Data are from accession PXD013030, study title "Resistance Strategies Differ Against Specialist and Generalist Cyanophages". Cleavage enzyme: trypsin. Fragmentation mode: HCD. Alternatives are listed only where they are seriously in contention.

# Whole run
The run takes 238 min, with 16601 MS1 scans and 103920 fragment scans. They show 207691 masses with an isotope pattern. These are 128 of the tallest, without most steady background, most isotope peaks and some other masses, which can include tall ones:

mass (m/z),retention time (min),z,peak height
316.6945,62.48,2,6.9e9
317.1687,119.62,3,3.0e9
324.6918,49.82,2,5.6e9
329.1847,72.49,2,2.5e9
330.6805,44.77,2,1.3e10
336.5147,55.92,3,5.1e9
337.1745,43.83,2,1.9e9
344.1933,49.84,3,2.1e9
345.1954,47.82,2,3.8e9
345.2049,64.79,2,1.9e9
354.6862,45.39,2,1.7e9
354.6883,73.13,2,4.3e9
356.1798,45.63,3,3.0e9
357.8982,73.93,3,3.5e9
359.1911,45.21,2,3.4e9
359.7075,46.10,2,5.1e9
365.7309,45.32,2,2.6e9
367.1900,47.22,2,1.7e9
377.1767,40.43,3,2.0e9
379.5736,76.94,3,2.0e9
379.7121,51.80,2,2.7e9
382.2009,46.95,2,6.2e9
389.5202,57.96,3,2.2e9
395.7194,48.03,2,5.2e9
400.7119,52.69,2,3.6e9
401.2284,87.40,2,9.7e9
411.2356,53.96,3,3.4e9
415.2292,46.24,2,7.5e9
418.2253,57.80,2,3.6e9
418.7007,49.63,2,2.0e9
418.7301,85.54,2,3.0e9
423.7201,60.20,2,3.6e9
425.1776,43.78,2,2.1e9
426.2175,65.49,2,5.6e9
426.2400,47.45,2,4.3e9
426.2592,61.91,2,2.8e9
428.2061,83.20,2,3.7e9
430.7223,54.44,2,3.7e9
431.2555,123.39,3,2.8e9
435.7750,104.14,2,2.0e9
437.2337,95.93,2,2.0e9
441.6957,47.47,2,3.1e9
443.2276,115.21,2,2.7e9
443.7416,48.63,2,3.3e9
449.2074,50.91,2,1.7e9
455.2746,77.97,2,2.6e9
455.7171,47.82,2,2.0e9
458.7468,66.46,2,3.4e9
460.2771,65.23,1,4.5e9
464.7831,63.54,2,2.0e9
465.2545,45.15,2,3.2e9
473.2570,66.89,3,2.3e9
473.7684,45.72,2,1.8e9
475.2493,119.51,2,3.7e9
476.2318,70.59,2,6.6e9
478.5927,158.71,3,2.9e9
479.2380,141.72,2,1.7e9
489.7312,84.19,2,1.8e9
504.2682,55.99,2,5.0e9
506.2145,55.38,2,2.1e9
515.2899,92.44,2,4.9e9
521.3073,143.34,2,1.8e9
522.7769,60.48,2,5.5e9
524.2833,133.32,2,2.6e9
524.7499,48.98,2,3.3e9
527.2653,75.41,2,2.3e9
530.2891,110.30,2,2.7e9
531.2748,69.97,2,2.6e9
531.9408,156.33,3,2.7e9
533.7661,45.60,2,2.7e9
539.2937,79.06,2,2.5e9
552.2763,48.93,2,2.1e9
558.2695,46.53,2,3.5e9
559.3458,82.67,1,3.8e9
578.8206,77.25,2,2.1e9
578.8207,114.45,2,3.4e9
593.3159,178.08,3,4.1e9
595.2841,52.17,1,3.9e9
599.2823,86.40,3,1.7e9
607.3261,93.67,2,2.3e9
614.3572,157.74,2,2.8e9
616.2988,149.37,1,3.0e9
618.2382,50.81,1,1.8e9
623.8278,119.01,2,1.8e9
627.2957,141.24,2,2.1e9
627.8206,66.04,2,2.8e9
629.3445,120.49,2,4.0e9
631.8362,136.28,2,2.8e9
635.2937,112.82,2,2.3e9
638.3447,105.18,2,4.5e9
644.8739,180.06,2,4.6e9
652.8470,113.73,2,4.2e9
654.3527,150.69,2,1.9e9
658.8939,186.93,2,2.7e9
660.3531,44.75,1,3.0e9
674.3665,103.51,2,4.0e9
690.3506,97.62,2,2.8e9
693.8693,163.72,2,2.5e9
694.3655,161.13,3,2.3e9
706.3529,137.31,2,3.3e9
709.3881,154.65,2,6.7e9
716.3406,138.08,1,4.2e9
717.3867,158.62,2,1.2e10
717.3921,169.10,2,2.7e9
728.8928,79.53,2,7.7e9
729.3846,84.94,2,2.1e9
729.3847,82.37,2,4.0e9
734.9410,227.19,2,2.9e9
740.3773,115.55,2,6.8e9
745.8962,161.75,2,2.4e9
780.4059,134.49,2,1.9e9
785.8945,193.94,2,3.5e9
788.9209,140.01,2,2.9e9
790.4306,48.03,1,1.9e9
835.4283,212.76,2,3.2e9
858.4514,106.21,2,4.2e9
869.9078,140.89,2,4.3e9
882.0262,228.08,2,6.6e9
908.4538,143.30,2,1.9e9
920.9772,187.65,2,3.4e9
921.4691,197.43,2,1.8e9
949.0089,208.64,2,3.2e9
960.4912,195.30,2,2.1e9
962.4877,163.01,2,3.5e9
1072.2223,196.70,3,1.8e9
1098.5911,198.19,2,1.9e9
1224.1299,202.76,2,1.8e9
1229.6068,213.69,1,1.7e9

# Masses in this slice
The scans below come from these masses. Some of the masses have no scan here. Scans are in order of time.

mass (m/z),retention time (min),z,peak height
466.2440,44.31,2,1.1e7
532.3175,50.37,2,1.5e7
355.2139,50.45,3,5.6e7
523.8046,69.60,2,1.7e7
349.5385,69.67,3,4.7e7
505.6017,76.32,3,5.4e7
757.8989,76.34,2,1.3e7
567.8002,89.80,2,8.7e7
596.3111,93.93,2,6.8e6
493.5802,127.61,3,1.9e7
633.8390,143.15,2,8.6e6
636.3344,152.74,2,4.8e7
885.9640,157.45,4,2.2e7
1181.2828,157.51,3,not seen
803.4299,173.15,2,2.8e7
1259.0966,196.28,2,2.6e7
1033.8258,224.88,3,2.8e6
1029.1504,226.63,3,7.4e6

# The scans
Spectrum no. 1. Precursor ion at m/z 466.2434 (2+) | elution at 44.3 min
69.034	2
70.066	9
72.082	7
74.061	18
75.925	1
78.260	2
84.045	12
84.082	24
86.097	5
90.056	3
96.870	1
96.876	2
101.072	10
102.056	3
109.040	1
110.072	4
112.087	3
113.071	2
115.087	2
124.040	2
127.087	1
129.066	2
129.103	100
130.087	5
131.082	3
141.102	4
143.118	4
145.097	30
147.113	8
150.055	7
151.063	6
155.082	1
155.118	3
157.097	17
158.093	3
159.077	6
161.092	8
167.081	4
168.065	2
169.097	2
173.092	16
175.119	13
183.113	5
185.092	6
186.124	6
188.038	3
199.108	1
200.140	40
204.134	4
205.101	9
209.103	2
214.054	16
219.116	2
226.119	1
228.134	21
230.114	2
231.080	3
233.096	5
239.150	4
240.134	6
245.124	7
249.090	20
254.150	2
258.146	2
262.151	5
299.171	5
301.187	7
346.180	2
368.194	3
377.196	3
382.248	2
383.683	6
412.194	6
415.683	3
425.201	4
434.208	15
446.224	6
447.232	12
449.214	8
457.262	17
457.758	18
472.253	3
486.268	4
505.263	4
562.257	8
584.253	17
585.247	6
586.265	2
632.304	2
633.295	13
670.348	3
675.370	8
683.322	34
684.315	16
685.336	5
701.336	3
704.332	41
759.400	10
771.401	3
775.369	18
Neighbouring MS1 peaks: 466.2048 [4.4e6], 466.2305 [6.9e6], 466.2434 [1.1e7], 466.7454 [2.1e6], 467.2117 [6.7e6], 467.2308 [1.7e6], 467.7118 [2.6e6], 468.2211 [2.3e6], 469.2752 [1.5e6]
Peak labels:
- y1, 90.056
- y2, 161.092
- y5, 446.224
- y8, 759.400
- b2, 173.092
- b3, 230.114
- b5, 486.268
- b8, 771.401
- b2-18, 155.082
- b8-18(2+), 377.196
- a1, 74.061
- a2, 145.097
- P immonium, 70.066
- Q-17 immonium, 84.045
- K-17 immonium, 84.082
- Q immonium, 101.072
Candidate: TAGKQPTSAA
Confidence in the match: 0.35
Runners-up: none of these (0.65)

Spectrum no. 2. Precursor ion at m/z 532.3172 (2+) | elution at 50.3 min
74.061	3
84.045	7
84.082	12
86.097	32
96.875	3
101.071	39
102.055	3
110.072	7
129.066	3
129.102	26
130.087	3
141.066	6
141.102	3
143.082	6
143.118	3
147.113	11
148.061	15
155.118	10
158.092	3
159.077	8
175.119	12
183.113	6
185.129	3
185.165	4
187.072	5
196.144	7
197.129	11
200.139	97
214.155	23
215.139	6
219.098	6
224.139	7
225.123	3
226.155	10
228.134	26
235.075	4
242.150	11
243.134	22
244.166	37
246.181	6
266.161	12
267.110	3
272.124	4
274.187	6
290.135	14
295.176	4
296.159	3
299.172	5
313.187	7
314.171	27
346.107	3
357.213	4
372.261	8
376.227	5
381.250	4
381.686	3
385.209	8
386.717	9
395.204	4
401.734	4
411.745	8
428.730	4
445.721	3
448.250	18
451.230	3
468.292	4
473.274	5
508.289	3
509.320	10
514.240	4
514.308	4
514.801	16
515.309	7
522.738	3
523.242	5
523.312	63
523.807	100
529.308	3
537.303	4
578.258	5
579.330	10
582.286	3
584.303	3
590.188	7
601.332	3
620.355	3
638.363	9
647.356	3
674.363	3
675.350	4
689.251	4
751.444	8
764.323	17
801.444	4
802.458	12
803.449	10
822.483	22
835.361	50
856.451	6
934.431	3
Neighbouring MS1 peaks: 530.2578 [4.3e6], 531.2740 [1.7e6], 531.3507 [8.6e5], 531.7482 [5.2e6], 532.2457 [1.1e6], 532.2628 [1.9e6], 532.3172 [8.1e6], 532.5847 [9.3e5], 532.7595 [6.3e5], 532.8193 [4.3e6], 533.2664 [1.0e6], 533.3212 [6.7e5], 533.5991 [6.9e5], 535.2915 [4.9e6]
Peak labels:
- y1, 147.113
- y2, 244.166
- y3, 372.261
- y4, 509.320
- y5, 638.363
- y6, 751.444
- y6(2+), 376.227
- y7, 822.483
- y7(2+), 411.745
- y8(2+), 468.292
- b2, 242.150
- b3, 313.187
- y1-18, 129.102
- y1-17, 130.087
- y2-18, 226.155
- y5-18, 620.355
- b2-18, 224.139
- b2-17, 225.123
- b3-18, 295.176
- b3-17, 296.159
- b5-18, 537.303
- b6-18, 674.363
- b6-17, 675.350
- b7-18, 802.458
- b7-17, 803.449
- b7-18(2+), 401.734
- a1, 101.071
- a2, 214.155
- parent-18(2+), 523.312
- parent-17(2+), 523.807
- LA internal, 185.129
- LE-28 internal, 215.139
- LE internal, 243.134
- HK internal, 266.161
- EH internal, 267.110
- ALE internal, 314.171
- EHK internal, 395.204
- ALEH internal, 451.230
- LEHK internal, 508.289
- E-18 immonium, 84.045
- K-17 immonium, 84.082
- L/I immonium, 86.097
- E immonium, 102.055
- H immonium, 110.072
Candidate: QLALEHKPK
Confidence in the match: 0.99

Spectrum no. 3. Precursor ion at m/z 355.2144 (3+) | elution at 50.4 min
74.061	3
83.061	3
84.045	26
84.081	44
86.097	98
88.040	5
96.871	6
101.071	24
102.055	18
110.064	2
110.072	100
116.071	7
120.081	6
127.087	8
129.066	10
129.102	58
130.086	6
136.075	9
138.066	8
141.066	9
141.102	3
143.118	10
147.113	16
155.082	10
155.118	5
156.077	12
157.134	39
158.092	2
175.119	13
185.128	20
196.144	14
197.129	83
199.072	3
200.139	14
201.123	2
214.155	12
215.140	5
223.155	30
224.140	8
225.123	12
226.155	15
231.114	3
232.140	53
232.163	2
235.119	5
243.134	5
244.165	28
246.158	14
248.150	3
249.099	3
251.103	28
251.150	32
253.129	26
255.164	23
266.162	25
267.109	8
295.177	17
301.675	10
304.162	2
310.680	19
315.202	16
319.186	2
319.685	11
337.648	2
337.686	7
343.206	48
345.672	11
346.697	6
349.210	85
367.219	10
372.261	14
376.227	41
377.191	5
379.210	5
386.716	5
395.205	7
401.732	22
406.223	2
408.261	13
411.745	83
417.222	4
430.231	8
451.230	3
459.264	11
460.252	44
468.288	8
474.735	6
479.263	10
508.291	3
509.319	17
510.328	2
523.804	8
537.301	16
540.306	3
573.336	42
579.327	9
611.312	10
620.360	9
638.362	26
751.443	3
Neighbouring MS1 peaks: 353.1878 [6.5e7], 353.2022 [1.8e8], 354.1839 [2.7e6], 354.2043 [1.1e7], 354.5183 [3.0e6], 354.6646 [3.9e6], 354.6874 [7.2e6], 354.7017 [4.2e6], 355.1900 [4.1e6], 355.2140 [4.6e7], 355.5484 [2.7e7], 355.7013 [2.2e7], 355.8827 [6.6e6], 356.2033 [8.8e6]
The same neutral mass as scan 2, at another charge and at about the same time. Shared peaks include that scan's y2, y3, y4, y5, y6, y6(2+), y7(2+) and y8(2+).
Peak labels:
- y1, 147.113
- y1(2+), 74.061
- y2, 244.165
- y3, 372.261
- y4, 509.319
- y4(2+), 255.164
- y5, 638.362
- y5(2+), 319.685
- y6, 751.443
- y6(2+), 376.227
- y7(2+), 411.745
- y8(2+), 468.288
- b8(2+), 459.264
- y1-18, 129.102
- y1-17, 130.086
- y2-18, 226.155
- y5-18(2+), 310.680
- y6-18(2+), 367.219
- b2-18, 224.140
- b2-17, 225.123
- b3-18, 295.177
- b4-18, 408.261
- b5-18, 537.301
- b6-18(2+), 337.686
- b7-18(2+), 401.732
- a1, 101.071
- a2, 214.155
- parent-18(3+), 349.210
- LA-28 internal, 157.134
- LA internal, 185.128
- LE-28 internal, 215.140
- LE internal, 243.134
- EH-18 internal, 249.099
- HK internal, 266.162
- EH internal, 267.109
- EHK-18 internal, 377.191
- EHK internal, 395.205
- ALEH internal, 451.230
- LEHK internal, 508.291
- E-18 immonium, 84.045
- K-17 immonium, 84.081
- L/I immonium, 86.097
- E immonium, 102.055
- H immonium, 110.072
Candidate: QLALEHKPK
Confidence in the match: 0.99

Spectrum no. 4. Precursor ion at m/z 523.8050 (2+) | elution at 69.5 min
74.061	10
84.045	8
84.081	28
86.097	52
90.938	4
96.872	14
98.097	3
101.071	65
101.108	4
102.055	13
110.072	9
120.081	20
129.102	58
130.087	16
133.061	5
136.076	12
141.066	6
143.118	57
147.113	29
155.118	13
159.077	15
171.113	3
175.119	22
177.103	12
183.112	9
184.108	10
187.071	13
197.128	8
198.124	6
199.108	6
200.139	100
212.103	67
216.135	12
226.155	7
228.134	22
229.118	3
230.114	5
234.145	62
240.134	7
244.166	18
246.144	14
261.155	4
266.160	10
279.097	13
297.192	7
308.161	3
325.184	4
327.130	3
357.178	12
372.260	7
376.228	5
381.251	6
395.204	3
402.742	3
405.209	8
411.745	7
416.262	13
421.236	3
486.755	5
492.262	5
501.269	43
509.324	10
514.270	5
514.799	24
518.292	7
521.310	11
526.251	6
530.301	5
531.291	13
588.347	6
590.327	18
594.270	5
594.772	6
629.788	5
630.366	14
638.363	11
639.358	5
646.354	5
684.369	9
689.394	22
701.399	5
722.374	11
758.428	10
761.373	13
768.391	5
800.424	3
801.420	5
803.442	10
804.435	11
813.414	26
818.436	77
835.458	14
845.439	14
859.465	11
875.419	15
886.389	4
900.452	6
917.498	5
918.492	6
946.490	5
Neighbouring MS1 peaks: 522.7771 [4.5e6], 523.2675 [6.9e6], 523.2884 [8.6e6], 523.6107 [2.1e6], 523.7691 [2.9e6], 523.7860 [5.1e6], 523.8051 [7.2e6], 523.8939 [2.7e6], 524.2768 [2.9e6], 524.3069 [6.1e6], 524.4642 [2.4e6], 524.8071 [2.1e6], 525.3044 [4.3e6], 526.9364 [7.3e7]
Relative to scan 2, this peptide measures about 17.02 Da lighter. Shared peaks include that scan's y1, y2, y3, y4, y5, y6(2+) and y7(2+).
Peak labels:
- y1, 147.113
- y2, 244.166
- y3, 372.260
- y4, 509.324
- y5, 638.363
- y6(2+), 376.228
- y7(2+), 411.745
- b7, 803.442
- y1-18, 129.102
- y1-17, 130.087
- y2-18, 226.155
- y7-18(2+), 402.742
- a1, 84.045
- a2, 197.128
- parent-18(2+), 514.799
- K-17 immonium, 84.081
- L/I immonium, 86.097
- Q immonium, 101.071
- K immonium, 101.108
- E immonium, 102.055
- H immonium, 110.072
Candidate: (pyro)-QLALEHKPK
Confidence in the match: 0.90

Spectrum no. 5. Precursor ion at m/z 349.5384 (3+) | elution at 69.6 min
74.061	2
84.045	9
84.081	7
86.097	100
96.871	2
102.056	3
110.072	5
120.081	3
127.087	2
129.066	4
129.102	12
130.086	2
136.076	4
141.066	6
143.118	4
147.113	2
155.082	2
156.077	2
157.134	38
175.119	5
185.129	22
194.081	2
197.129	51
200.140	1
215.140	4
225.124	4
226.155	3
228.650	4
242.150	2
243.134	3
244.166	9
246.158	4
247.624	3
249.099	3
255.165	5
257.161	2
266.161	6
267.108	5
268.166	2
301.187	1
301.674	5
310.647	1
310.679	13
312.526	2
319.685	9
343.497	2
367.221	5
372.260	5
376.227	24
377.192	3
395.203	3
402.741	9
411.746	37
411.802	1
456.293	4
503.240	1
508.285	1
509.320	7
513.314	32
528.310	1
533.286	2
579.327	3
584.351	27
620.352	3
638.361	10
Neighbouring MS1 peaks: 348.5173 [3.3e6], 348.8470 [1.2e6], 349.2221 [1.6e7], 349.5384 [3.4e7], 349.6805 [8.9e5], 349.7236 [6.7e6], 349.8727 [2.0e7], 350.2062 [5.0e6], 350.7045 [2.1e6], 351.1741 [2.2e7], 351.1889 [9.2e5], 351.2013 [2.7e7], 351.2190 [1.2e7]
Same neutral mass as scan 4, in a different charge state and at about the same time. The peaks in common include scan 4's y1, y2, y3, y4, y5, y6(2+) and y7(2+).
Peak labels:
- y1, 147.113
- y1(2+), 74.061
- y2, 244.166
- y3, 372.260
- y4, 509.320
- y4(2+), 255.165
- y5, 638.361
- y5(2+), 319.685
- y6(2+), 376.227
- y7(2+), 411.746
- y8(3+), 312.526
- b2, 225.124
- y1-18, 129.102
- y1-17, 130.086
- y2-18, 226.155
- y5-18, 620.352
- y5-18(2+), 310.679
- y6-18(2+), 367.221
- y7-18(2+), 402.741
- a1, 84.045
- a2, 197.129
- a3, 268.166
- LA-28 internal, 157.134
- LA internal, 185.129
- LE-28 internal, 215.140
- LE internal, 243.134
- EH-18 internal, 249.099
- HK internal, 266.161
- EH internal, 267.108
- EHK-18 internal, 377.192
- EHK internal, 395.203
- LEHK internal, 508.285
- K-17 immonium, 84.081
- L/I immonium, 86.097
- E immonium, 102.056
- H immonium, 110.072
Candidate: (pyro)-QLALEHKPK
Confidence in the match: 0.99

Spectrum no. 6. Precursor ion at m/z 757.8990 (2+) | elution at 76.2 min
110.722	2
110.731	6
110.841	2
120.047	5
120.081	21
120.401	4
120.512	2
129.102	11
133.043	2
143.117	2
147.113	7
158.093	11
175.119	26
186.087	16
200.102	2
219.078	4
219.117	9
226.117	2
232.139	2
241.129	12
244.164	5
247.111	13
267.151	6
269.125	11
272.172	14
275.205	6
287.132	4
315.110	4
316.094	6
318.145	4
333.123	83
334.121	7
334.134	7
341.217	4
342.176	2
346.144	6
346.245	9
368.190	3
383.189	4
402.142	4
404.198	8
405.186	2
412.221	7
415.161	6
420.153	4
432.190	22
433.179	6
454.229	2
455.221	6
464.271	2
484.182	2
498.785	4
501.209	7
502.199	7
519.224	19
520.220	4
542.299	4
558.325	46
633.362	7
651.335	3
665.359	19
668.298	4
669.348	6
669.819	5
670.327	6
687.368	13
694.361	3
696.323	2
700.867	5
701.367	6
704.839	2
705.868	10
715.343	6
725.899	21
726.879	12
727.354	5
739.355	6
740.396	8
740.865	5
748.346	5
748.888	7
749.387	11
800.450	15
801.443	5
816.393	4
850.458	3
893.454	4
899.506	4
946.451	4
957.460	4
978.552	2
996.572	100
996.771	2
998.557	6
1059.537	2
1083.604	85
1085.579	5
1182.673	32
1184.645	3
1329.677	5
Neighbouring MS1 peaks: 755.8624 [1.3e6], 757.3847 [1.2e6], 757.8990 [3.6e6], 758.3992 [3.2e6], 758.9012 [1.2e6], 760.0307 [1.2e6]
Peak labels:
- y1, 147.113
- y2, 275.205
- y3, 346.245
- y5, 558.325
- y6, 687.368
- y7, 800.450
- y9, 996.572
- y9(2+), 498.785
- y10, 1083.604
- y10(2+), 542.299
- y11, 1182.673
- y12(2+), 665.359
- y13(2+), 700.867
- b2, 186.087
- b3, 333.123
- b4, 432.190
- b5, 519.224
- b7, 715.343
- b9, 957.460
- y1-18, 129.102
- y6-18, 669.348
- y9-18, 978.552
- y12-64(2+), 633.362
- b3-64, 269.125
- b3-18, 315.110
- b3-17, 316.094
- b4-64, 368.190
- b4-17, 415.161
- b5-18, 501.209
- b5-17, 502.199
- a2, 158.093
- a4, 404.198
- parent-64(2+), 725.899
- parent-18(2+), 748.888
- parent-17(2+), 749.387
- AM(ox) internal, 219.078
- M(ox)V-28 internal, 219.117
- M(ox)V internal, 247.111
- PDAK internal, 412.221
- PVLEPD internal, 651.335
- y13(2+)+i, 701.367
Candidate: NAM(ox)VSPVLEPDAKK
Confidence in the match: 0.99

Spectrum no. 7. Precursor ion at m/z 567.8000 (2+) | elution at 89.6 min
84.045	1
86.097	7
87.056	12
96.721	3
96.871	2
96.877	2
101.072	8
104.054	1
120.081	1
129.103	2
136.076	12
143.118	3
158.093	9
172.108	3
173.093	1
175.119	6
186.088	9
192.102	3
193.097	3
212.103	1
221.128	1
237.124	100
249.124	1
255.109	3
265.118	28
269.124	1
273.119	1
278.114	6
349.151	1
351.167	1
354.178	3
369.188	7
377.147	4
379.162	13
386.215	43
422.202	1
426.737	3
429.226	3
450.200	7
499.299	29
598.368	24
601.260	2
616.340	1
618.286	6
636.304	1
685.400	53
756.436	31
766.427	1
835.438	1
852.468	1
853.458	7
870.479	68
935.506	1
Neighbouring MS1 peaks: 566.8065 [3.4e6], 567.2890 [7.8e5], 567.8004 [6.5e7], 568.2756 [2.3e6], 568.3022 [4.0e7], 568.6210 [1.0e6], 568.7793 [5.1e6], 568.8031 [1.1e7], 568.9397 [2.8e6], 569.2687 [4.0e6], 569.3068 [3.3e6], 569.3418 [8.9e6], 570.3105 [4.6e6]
Peak labels:
- y1, 175.119
- y3, 386.215
- y4, 499.299
- y5, 598.368
- y6, 685.400
- y7, 756.436
- y8, 870.479
- b2, 265.118
- b3, 379.162
- b4, 450.200
- b6, 636.304
- y1-17, 158.093
- y3-17, 369.188
- y8-18, 852.468
- y8-17, 853.458
- y8-18(2+), 426.737
- b6-18, 618.286
- a2, 237.124
- a3, 351.167
- a4, 422.202
- NA internal, 186.088
- PN internal, 212.103
- NAS-18 internal, 255.109
- NAS internal, 273.119
- YN internal, 278.114
- YNA internal, 349.151
- L/I immonium, 86.097
- N immonium, 87.056
- Y immonium, 136.076
Candidate: TYNASVIPNR
Confidence in the match: 0.99

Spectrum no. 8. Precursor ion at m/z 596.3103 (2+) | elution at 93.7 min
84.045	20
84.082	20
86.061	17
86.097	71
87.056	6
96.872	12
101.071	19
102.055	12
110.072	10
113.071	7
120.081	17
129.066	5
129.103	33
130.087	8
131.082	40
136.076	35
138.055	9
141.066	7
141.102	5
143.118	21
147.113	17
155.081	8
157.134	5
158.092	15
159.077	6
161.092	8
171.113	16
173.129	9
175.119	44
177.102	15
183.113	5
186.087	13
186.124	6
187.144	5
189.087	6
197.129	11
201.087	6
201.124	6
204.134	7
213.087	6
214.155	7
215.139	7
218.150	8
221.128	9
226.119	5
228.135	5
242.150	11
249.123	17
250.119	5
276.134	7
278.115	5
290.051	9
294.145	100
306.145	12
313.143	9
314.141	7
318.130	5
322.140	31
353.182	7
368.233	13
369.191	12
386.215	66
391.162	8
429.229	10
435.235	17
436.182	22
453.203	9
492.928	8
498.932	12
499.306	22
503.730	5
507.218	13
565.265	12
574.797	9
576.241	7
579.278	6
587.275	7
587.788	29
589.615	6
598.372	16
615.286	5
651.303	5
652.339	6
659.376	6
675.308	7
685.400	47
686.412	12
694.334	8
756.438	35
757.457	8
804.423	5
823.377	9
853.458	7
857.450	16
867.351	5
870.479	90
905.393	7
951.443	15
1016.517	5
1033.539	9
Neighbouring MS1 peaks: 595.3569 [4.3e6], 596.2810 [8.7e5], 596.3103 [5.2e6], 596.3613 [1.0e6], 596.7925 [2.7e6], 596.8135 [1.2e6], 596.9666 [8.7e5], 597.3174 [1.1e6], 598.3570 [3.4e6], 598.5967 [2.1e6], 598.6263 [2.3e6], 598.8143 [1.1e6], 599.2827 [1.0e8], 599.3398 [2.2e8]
Relative to scan 7, this peptide measures about 57.02 Da heavier. Shared peaks include that scan's y1, y3, y5, y6, y7 and y8. Shifted by that mass: that scan's b2 to 322.140, b3 to 436.182, b4 to 507.218.
Peak labels:
- y1, 175.119
- y3, 386.215
- y5, 598.372
- y6, 685.400
- y7, 756.438
- y8, 870.479
- y9, 1033.539
- b1, 159.077
- b2, 322.140
- b3, 436.182
- b4, 507.218
- y1-17, 158.092
- y3-17, 369.191
- y8-17, 853.458
- y9-17, 1016.517
- b5-18, 576.241
- b6-18, 675.308
- a1, 131.082
- a2, 294.145
- NA internal, 186.087
- YN-28 internal, 250.119
- YN internal, 278.115
- L/I immonium, 86.097
- N immonium, 87.056
- Y immonium, 136.076
Candidate: (cam)-TYNASVIPNR
Confidence in the match: 0.85
Runners-up: none of these (0.15)

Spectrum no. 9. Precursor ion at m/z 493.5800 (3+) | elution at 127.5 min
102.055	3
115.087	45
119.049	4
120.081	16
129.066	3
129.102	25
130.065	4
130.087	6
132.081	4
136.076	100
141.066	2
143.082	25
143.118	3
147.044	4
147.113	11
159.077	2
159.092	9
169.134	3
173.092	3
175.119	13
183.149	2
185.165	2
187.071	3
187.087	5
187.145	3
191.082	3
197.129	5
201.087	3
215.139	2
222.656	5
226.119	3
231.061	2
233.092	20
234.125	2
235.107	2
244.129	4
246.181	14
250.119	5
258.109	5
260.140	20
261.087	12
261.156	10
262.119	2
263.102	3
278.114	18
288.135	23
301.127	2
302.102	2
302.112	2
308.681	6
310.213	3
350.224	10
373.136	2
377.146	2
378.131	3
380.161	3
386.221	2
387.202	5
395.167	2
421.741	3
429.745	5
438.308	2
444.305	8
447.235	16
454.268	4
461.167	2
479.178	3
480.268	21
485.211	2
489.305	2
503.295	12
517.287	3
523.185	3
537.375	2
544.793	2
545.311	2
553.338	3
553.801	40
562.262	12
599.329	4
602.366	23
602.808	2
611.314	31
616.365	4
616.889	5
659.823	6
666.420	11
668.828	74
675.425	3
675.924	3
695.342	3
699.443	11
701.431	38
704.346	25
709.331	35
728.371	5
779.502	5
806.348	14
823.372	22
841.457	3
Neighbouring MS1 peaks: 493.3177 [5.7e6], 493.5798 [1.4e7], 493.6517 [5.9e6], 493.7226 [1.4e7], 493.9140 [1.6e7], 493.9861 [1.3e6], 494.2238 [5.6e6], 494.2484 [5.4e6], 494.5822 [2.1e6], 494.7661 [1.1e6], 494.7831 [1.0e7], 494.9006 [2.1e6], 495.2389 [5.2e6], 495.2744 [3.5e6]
Peak labels:
- y1, 175.119
- y3, 444.305
- y3(2+), 222.656
- y5(2+), 308.681
- y7(2+), 429.745
- y8(2+), 480.268
- y9(2+), 553.801
- y10(2+), 611.314
- y11(2+), 668.828
- y12(2+), 704.346
- b2, 143.082
- b3, 258.109
- b4, 373.136
- y5-17, 599.329
- y6-17, 728.371
- y7-17, 841.457
- y9-18(2+), 544.793
- y10-17(2+), 602.808
- y11-18(2+), 659.823
- y12-18(2+), 695.342
- a2, 115.087
- DDF internal, 378.131
- DDFT internal, 479.178
- E immonium, 102.055
- F immonium, 120.081
Candidate: AADDFTLEGDLRR
Confidence in the match: 0.99

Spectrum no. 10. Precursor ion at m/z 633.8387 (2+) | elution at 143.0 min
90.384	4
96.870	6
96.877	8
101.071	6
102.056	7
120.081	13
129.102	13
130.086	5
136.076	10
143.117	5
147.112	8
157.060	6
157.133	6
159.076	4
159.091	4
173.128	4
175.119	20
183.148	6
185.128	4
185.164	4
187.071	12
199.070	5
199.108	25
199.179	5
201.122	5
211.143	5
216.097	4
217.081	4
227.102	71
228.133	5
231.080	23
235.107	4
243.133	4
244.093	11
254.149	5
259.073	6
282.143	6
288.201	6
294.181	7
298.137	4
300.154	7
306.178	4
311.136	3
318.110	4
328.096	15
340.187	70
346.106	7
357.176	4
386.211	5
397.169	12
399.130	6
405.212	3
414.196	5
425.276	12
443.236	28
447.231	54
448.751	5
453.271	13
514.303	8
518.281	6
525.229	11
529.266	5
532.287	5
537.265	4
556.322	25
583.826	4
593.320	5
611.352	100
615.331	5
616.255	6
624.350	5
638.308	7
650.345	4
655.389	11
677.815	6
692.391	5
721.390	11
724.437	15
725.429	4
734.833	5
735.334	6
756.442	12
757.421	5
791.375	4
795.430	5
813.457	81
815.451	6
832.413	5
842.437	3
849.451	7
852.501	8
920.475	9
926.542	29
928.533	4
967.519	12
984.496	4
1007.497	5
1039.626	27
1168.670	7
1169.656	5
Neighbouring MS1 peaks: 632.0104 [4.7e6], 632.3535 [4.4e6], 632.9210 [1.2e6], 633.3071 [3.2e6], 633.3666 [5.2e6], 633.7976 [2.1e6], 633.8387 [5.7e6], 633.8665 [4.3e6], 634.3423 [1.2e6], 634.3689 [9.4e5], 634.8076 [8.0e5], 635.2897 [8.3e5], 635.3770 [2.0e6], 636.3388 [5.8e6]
Peak labels:
- y1, 175.119
- y4, 514.303
- y5, 611.352
- y5(2+), 306.178
- y6, 724.437
- y7, 852.501
- y8, 967.519
- b2, 187.071
- b3, 300.154
- y9-17(2+), 532.287
- b3-18, 282.143
- b4-18, 397.169
- b5-18, 525.229
- b6-18, 638.308
- b8-18, 832.413
- a1, 102.056
- a2, 159.076
- PLE internal, 340.187
- LDQ internal, 357.176
- GLDQ internal, 414.196
- Q immonium, 101.071
Candidate: EGLDQLPPLER
Confidence in the match: 0.99

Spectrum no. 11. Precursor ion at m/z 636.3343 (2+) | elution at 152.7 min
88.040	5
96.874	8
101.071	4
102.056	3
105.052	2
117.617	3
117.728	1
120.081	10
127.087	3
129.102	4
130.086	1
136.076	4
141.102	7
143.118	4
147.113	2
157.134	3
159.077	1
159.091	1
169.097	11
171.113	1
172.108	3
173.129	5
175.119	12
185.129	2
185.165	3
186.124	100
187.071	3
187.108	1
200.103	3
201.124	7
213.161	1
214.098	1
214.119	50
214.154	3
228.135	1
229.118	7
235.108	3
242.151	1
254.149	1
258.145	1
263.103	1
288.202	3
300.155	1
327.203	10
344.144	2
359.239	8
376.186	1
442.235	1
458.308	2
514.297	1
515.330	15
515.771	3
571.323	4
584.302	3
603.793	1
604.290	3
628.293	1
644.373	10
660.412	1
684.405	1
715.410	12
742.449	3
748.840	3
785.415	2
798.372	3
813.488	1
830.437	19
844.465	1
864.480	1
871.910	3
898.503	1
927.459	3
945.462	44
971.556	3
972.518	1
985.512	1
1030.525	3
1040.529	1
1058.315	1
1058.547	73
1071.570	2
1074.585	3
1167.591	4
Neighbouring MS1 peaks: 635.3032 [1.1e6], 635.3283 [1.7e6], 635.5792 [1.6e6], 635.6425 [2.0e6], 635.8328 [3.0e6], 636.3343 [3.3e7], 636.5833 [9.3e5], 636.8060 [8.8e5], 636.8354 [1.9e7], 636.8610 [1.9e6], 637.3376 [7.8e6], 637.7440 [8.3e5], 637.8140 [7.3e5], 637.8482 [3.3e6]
Peak labels:
- y1, 175.119
- y2, 288.202
- y3, 359.239
- y4, 458.308
- y5, 515.330
- y6, 644.373
- y7, 715.410
- y8, 830.437
- y9, 945.462
- y10, 1058.547
- b2, 214.119
- b3, 327.203
- b6, 628.293
- y9-18, 927.459
- y10-18, 1040.529
- a2, 186.124
- VA-28 internal, 143.118
- AL-28 internal, 157.134
- DA-28 internal, 159.077
- VA internal, 171.113
- AL internal, 185.129
- VL-28 internal, 185.165
- DA internal, 187.071
- LD-28 internal, 201.124
- VL internal, 213.161
- GVA internal, 228.135
- LD internal, 229.118
- LDD internal, 344.144
- D immonium, 88.040
- E immonium, 102.056
Candidate: NVLDDAEGVALR
Confidence in the match: 0.99

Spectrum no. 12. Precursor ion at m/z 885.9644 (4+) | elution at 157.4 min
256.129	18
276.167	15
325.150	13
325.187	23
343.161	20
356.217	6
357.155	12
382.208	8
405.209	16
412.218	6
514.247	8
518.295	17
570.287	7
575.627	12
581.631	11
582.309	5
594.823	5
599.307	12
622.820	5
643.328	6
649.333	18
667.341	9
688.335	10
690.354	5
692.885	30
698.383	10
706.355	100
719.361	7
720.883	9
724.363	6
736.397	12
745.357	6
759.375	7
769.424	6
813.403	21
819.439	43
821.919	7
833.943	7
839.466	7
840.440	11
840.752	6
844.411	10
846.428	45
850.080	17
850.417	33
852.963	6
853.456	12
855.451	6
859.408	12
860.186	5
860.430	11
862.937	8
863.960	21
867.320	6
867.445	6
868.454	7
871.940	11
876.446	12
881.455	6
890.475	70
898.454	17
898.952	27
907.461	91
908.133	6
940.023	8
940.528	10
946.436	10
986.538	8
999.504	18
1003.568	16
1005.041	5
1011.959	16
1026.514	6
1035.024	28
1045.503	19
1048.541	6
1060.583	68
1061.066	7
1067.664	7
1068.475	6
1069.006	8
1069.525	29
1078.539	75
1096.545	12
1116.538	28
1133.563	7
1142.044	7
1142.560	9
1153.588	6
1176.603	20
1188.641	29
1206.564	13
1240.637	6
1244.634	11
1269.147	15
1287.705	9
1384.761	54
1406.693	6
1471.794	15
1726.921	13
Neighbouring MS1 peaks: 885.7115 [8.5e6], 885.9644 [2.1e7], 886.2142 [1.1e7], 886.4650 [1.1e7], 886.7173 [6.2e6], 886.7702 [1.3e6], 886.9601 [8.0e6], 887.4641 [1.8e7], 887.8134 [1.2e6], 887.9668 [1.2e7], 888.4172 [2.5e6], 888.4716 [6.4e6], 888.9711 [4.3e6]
Peak labels:
- y2, 276.167
- y3, 405.209
- y4, 518.295
- y5, 649.333
- y6, 706.355
- y7, 819.439
- y8, 890.475
- y9, 1003.568
- y10, 1060.583
- y11, 1188.641
- y11(2+), 594.823
- y12, 1287.705
- y13, 1384.761
- y13(2+), 692.885
- y14, 1471.794
- y14(2+), 736.397
- y17, 1726.921
- y17(2+), 863.960
- b8, 688.335
- b9, 745.357
- b11, 859.408
- b12, 946.436
- b13, 1045.503
- b14, 1116.538
- b15, 1244.634
- b15(2+), 622.820
- b17(2+), 720.883
- b20(2+), 871.940
- b20(3+), 581.631
- b21(2+), 907.461
- b23(2+), 999.504
- b24(2+), 1035.024
- b24(3+), 690.354
- b25(2+), 1078.539
- b25(3+), 719.361
- b27(2+), 1176.603
- b28(2+), 1240.637
- b29(2+), 1269.147
- b29(3+), 846.428
- y9-17, 986.538
- y17-17(2+), 855.451
- b13-18(2+), 514.247
- b20-18(2+), 862.937
- b21-18(2+), 898.454
- b21-17(2+), 898.952
- b24-17(2+), 1026.514
- b25-18(2+), 1069.525
- parent-17(4+), 881.455
- AP(ox)A internal, 256.129
- PVQ internal, 325.187
- P(ox)AAS internal, 343.161
- PVQG internal, 382.208
- SPVQ internal, 412.218
- PVSNTA internal, 570.287
Candidate: RSAASGSAGGGSVAKPVSNTAP(ox)AASPVQGIALGMIETR selected as M+1
Confidence in the match: 0.99

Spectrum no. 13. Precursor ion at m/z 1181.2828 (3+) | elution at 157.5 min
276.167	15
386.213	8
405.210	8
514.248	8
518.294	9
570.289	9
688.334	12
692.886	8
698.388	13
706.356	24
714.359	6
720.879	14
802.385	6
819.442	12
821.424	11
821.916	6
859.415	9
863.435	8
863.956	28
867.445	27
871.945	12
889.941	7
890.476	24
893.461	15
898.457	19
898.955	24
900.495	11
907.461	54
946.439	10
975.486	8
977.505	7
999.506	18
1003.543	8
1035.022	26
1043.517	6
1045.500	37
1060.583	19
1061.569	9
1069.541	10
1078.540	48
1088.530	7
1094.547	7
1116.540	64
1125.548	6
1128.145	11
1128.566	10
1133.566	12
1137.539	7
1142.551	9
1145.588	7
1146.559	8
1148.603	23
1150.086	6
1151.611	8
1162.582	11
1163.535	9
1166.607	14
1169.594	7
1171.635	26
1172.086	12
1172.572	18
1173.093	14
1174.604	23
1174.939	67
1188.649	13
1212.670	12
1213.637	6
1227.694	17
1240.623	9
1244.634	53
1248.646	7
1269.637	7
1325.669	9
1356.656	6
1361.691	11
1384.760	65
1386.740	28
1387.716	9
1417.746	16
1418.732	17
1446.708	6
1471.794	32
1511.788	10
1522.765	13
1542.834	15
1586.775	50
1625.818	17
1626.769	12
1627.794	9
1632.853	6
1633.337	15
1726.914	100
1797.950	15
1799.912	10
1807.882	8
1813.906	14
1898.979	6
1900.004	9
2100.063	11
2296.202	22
Peak labels:
- y2, 276.167
- y3, 405.210
- y4, 518.294
- y6, 706.356
- y7, 819.442
- y8, 890.476
- y10, 1060.583
- y11, 1188.649
- y13, 1384.760
- y13(2+), 692.886
- y14, 1471.794
- y15, 1542.834
- y17, 1726.914
- y17(2+), 863.956
- y18, 1797.950
- y19, 1898.979
- y21, 2100.063
- y23, 2296.202
- y23(2+), 1148.603
- b4, 386.213
- b8, 688.334
- b10, 802.385
- b11, 859.415
- b12, 946.439
- b13, 1045.500
- b14, 1116.540
- b15, 1244.634
- b17(2+), 720.879
- b19(2+), 821.424
- b20(2+), 871.945
- b21, 1813.906
- b21(2+), 907.461
- b23(2+), 999.506
- b24(2+), 1035.022
- b25(2+), 1078.540
- b28(2+), 1240.623
- b30(2+), 1325.669
- b32(2+), 1417.746
- b34(2+), 1511.788
- b36(2+), 1632.853
- b13-18(2+), 514.248
- b20-17(2+), 863.435
- b21-18(2+), 898.457
- b21-17(2+), 898.955
- b25-18(2+), 1069.541
- parent-18(3+), 1174.604
- parent-17(3+), 1174.939
- PVSNTA internal, 570.289
Candidate: RSAASGSAGGGSVAKPVSNTAP(ox)AASPVQGIALGMIETR selected as M+2
Confidence in the match: 0.99

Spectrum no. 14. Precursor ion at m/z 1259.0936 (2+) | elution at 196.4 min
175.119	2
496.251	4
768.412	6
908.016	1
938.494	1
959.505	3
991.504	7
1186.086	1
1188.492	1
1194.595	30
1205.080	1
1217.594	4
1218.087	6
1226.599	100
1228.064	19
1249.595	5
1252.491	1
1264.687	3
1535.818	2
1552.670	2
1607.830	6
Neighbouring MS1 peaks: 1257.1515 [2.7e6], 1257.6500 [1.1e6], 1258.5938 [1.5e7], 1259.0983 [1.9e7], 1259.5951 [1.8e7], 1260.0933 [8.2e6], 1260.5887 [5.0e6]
Peak labels: nothing assigned
Candidate: no confident match

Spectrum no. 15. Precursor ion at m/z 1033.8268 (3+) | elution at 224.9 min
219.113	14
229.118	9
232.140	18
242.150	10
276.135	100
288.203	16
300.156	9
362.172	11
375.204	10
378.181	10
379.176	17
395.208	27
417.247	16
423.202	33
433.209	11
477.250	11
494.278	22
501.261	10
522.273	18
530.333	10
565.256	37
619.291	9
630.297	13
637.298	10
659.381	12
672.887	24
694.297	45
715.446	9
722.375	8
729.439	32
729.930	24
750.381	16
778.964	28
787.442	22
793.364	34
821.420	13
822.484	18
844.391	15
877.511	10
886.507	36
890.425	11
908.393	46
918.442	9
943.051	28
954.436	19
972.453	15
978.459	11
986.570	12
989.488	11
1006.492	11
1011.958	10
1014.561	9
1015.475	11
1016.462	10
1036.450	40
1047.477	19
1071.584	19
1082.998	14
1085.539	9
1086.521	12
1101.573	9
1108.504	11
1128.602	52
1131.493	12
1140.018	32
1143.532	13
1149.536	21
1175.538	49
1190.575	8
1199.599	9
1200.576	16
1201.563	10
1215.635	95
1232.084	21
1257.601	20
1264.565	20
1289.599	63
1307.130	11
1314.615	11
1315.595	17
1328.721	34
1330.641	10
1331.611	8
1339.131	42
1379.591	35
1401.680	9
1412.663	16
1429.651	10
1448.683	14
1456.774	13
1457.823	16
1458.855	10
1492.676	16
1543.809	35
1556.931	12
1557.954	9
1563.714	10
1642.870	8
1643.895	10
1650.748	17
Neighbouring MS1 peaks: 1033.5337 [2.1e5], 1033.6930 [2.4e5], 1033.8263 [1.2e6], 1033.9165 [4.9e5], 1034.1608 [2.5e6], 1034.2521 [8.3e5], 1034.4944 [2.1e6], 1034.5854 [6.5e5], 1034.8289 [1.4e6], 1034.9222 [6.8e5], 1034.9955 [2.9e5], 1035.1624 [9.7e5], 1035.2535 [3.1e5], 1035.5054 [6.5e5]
Peak labels:
- y2, 232.140
- y3, 379.176
- y4, 565.256
- y5, 694.297
- y6, 793.364
- y7, 908.393
- y8, 1036.450
- y9, 1149.536
- y10, 1264.565
- y11, 1379.591
- y12, 1492.676
- y13, 1563.714
- y14, 1650.748
- y16(2+), 954.436
- y17(2+), 1011.958
- y18(2+), 1047.477
- y19(2+), 1082.998
- y20(2+), 1140.018
- y21(2+), 1175.538
- y22(2+), 1232.084
- y23(2+), 1289.599
- y24(2+), 1339.131
- y25(2+), 1412.663
- b3, 276.135
- b4, 423.202
- b5, 522.273
- b6, 637.298
- b7, 750.381
- b8, 821.420
- b10, 1006.492
- b18(2+), 918.442
- y4-64, 501.261
- y5-64, 630.297
- y7-64, 844.391
- y8-64, 972.453
- y9-64, 1085.539
- y11-64, 1315.595
- y18-64(2+), 1015.475
- y20-17(2+), 1131.493
- y21-64(2+), 1143.532
- y24-64(2+), 1307.130
- b6-18, 619.291
- a4, 395.208
- a5, 494.278
- FA internal, 219.113
- DL internal, 229.118
- LQ internal, 242.150
- DLA internal, 300.156
- FVD internal, 362.172
- AFVD internal, 433.209
Candidate: GFAFVDLANAADEKSAIDDLQDVEWM(ox)GR
Confidence in the match: 0.90

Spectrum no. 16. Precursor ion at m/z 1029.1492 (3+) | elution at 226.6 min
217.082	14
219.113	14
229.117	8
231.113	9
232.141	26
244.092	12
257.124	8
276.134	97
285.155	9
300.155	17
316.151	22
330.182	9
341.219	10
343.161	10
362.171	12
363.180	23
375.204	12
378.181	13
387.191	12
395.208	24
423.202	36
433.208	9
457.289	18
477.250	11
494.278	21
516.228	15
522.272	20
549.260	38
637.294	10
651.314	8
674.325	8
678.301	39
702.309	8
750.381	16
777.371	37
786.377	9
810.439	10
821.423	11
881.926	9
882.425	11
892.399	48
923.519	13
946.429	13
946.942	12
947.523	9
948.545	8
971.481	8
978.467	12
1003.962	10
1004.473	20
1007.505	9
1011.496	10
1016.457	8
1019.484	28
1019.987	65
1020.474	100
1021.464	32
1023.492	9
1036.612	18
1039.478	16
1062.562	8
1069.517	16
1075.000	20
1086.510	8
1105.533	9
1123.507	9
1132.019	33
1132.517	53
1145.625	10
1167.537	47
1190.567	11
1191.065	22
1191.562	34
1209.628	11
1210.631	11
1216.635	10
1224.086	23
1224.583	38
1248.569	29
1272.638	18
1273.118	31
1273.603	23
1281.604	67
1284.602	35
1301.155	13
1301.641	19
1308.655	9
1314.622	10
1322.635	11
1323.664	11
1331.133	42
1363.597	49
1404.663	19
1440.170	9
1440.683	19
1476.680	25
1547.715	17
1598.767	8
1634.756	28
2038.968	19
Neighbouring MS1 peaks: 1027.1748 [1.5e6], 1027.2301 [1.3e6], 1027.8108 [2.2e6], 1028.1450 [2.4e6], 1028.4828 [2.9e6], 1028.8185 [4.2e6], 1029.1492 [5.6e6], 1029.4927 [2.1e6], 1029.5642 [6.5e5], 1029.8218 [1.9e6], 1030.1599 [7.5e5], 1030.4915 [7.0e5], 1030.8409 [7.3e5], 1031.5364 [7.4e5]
Peak labels:
- y2, 232.141
- y3, 363.180
- y4, 549.260
- y5, 678.301
- y6, 777.371
- y7, 892.399
- y10, 1248.569
- y11, 1363.597
- y12, 1476.680
- y13, 1547.715
- y14, 1634.756
- y15(2+), 881.926
- y17(2+), 1003.962
- y18(2+), 1039.478
- y19(2+), 1075.000
- y20(2+), 1132.019
- y21(2+), 1167.537
- y22(2+), 1224.086
- y23(2+), 1281.604
- y24(2+), 1331.133
- y25(2+), 1404.663
- y26(2+), 1440.170
- b3, 276.134
- b4, 423.202
- b5, 522.272
- b6, 637.294
- b7, 750.381
- b8, 821.423
- y20-17(2+), 1123.507
- b20-18(2+), 1023.492
- a4, 395.208
- a5, 494.278
- FA internal, 219.113
- DL internal, 229.117
- QD internal, 244.092
- ANA internal, 257.124
- DLA internal, 300.155
- QDV internal, 343.161
- FVD internal, 362.171
- AFVD internal, 433.208
- y15(2+)+i, 882.425
- y20(2+)+i, 1132.517
- y22(2+)+i, 1224.583
- y26(2+)+i, 1440.683
Candidate: GFAFVDLANAADEKSAIDDLQDVEWMGR selected as M+2
Confidence in the match: 0.90

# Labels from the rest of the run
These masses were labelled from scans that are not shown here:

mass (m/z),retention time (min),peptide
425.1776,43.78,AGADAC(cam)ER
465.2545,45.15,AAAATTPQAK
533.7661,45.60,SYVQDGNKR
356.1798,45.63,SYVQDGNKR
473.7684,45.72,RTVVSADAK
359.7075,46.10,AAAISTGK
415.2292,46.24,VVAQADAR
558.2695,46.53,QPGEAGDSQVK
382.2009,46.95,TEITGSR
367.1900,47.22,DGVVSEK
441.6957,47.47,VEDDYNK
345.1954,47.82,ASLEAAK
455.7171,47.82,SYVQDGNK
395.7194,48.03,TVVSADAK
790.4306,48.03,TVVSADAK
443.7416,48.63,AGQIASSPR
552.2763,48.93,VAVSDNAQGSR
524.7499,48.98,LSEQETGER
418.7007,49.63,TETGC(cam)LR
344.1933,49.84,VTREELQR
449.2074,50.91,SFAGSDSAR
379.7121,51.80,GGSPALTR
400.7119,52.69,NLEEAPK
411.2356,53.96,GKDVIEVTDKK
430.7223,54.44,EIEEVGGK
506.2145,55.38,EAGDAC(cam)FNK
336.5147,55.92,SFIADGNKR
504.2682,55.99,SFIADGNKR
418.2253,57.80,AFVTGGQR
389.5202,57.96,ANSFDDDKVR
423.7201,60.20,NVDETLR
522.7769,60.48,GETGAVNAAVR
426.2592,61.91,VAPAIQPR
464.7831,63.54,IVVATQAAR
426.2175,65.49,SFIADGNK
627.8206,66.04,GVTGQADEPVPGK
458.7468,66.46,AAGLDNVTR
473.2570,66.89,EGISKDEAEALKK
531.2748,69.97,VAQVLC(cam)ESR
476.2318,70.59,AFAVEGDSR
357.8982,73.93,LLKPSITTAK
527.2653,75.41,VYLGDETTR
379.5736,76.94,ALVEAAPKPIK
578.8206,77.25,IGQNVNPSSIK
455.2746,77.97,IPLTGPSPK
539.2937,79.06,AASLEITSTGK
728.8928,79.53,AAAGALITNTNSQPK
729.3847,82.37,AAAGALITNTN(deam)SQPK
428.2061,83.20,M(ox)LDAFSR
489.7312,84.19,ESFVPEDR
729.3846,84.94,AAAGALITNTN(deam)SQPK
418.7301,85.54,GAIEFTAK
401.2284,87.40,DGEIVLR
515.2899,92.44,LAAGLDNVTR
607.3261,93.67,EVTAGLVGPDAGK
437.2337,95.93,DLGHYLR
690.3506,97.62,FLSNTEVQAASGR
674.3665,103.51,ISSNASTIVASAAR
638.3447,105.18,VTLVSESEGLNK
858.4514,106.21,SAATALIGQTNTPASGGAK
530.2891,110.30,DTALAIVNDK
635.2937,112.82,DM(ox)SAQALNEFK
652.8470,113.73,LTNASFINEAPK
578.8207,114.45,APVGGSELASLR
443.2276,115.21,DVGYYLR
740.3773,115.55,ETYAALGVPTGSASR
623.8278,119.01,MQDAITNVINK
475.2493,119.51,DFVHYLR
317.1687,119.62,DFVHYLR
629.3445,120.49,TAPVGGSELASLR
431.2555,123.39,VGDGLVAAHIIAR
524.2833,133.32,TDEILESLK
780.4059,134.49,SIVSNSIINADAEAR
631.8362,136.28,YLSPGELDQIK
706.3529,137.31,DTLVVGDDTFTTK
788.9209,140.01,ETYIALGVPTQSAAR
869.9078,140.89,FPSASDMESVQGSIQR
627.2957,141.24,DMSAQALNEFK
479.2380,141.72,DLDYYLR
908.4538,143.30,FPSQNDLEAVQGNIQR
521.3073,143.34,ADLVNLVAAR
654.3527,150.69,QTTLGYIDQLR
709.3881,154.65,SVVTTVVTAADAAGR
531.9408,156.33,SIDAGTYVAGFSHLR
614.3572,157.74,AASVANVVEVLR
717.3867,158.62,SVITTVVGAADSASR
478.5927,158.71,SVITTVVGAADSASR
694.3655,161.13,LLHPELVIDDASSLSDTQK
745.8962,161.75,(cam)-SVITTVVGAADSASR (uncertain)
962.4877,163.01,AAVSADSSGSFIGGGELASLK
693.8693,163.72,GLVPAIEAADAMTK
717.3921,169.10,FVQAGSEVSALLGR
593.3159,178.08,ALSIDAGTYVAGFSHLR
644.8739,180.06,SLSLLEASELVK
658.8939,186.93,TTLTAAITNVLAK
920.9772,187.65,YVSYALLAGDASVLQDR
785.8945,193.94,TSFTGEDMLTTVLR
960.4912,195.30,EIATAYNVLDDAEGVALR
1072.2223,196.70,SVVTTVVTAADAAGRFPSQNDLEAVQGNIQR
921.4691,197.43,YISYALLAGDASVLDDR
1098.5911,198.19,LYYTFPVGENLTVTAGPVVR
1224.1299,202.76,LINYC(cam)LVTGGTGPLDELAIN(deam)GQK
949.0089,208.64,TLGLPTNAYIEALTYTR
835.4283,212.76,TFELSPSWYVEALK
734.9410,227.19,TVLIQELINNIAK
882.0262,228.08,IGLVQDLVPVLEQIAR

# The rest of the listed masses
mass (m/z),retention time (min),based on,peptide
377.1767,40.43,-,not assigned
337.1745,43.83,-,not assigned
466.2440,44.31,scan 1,TAGKQPTSAA (only a guess)
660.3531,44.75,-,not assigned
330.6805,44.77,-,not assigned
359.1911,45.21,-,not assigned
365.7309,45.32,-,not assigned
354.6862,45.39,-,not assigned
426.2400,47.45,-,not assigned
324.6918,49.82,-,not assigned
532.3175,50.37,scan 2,QLALEHKPK
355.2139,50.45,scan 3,QLALEHKPK
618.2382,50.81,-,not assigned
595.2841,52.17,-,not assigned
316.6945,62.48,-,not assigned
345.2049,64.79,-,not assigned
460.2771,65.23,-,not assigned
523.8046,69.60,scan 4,(pyro)-QLALEHKPK
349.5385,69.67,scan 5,(pyro)-QLALEHKPK
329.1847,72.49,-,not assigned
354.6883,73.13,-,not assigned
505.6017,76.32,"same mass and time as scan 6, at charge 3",NAM(ox)VSPVLEPDAKK
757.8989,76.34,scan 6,NAM(ox)VSPVLEPDAKK
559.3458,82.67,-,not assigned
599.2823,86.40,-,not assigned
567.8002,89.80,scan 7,TYNASVIPNR
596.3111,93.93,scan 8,(cam)-TYNASVIPNR
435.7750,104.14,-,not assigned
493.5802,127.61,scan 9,AADDFTLEGDLRR
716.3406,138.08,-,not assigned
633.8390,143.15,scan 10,EGLDQLPPLER
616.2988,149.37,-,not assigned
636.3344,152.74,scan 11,NVLDDAEGVALR
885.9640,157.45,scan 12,RSAASGSAGGGSVAKPVSNTAP(ox)AASPVQGIALGMIETR selected as M+1
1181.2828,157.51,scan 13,RSAASGSAGGGSVAKPVSNTAP(ox)AASPVQGIALGMIETR selected as M+2
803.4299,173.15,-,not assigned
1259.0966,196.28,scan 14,not assigned
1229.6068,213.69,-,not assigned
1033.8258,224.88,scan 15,GFAFVDLANAADEKSAIDDLQDVEWM(ox)GR
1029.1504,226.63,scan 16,GFAFVDLANAADEKSAIDDLQDVEWMGR selected as M+2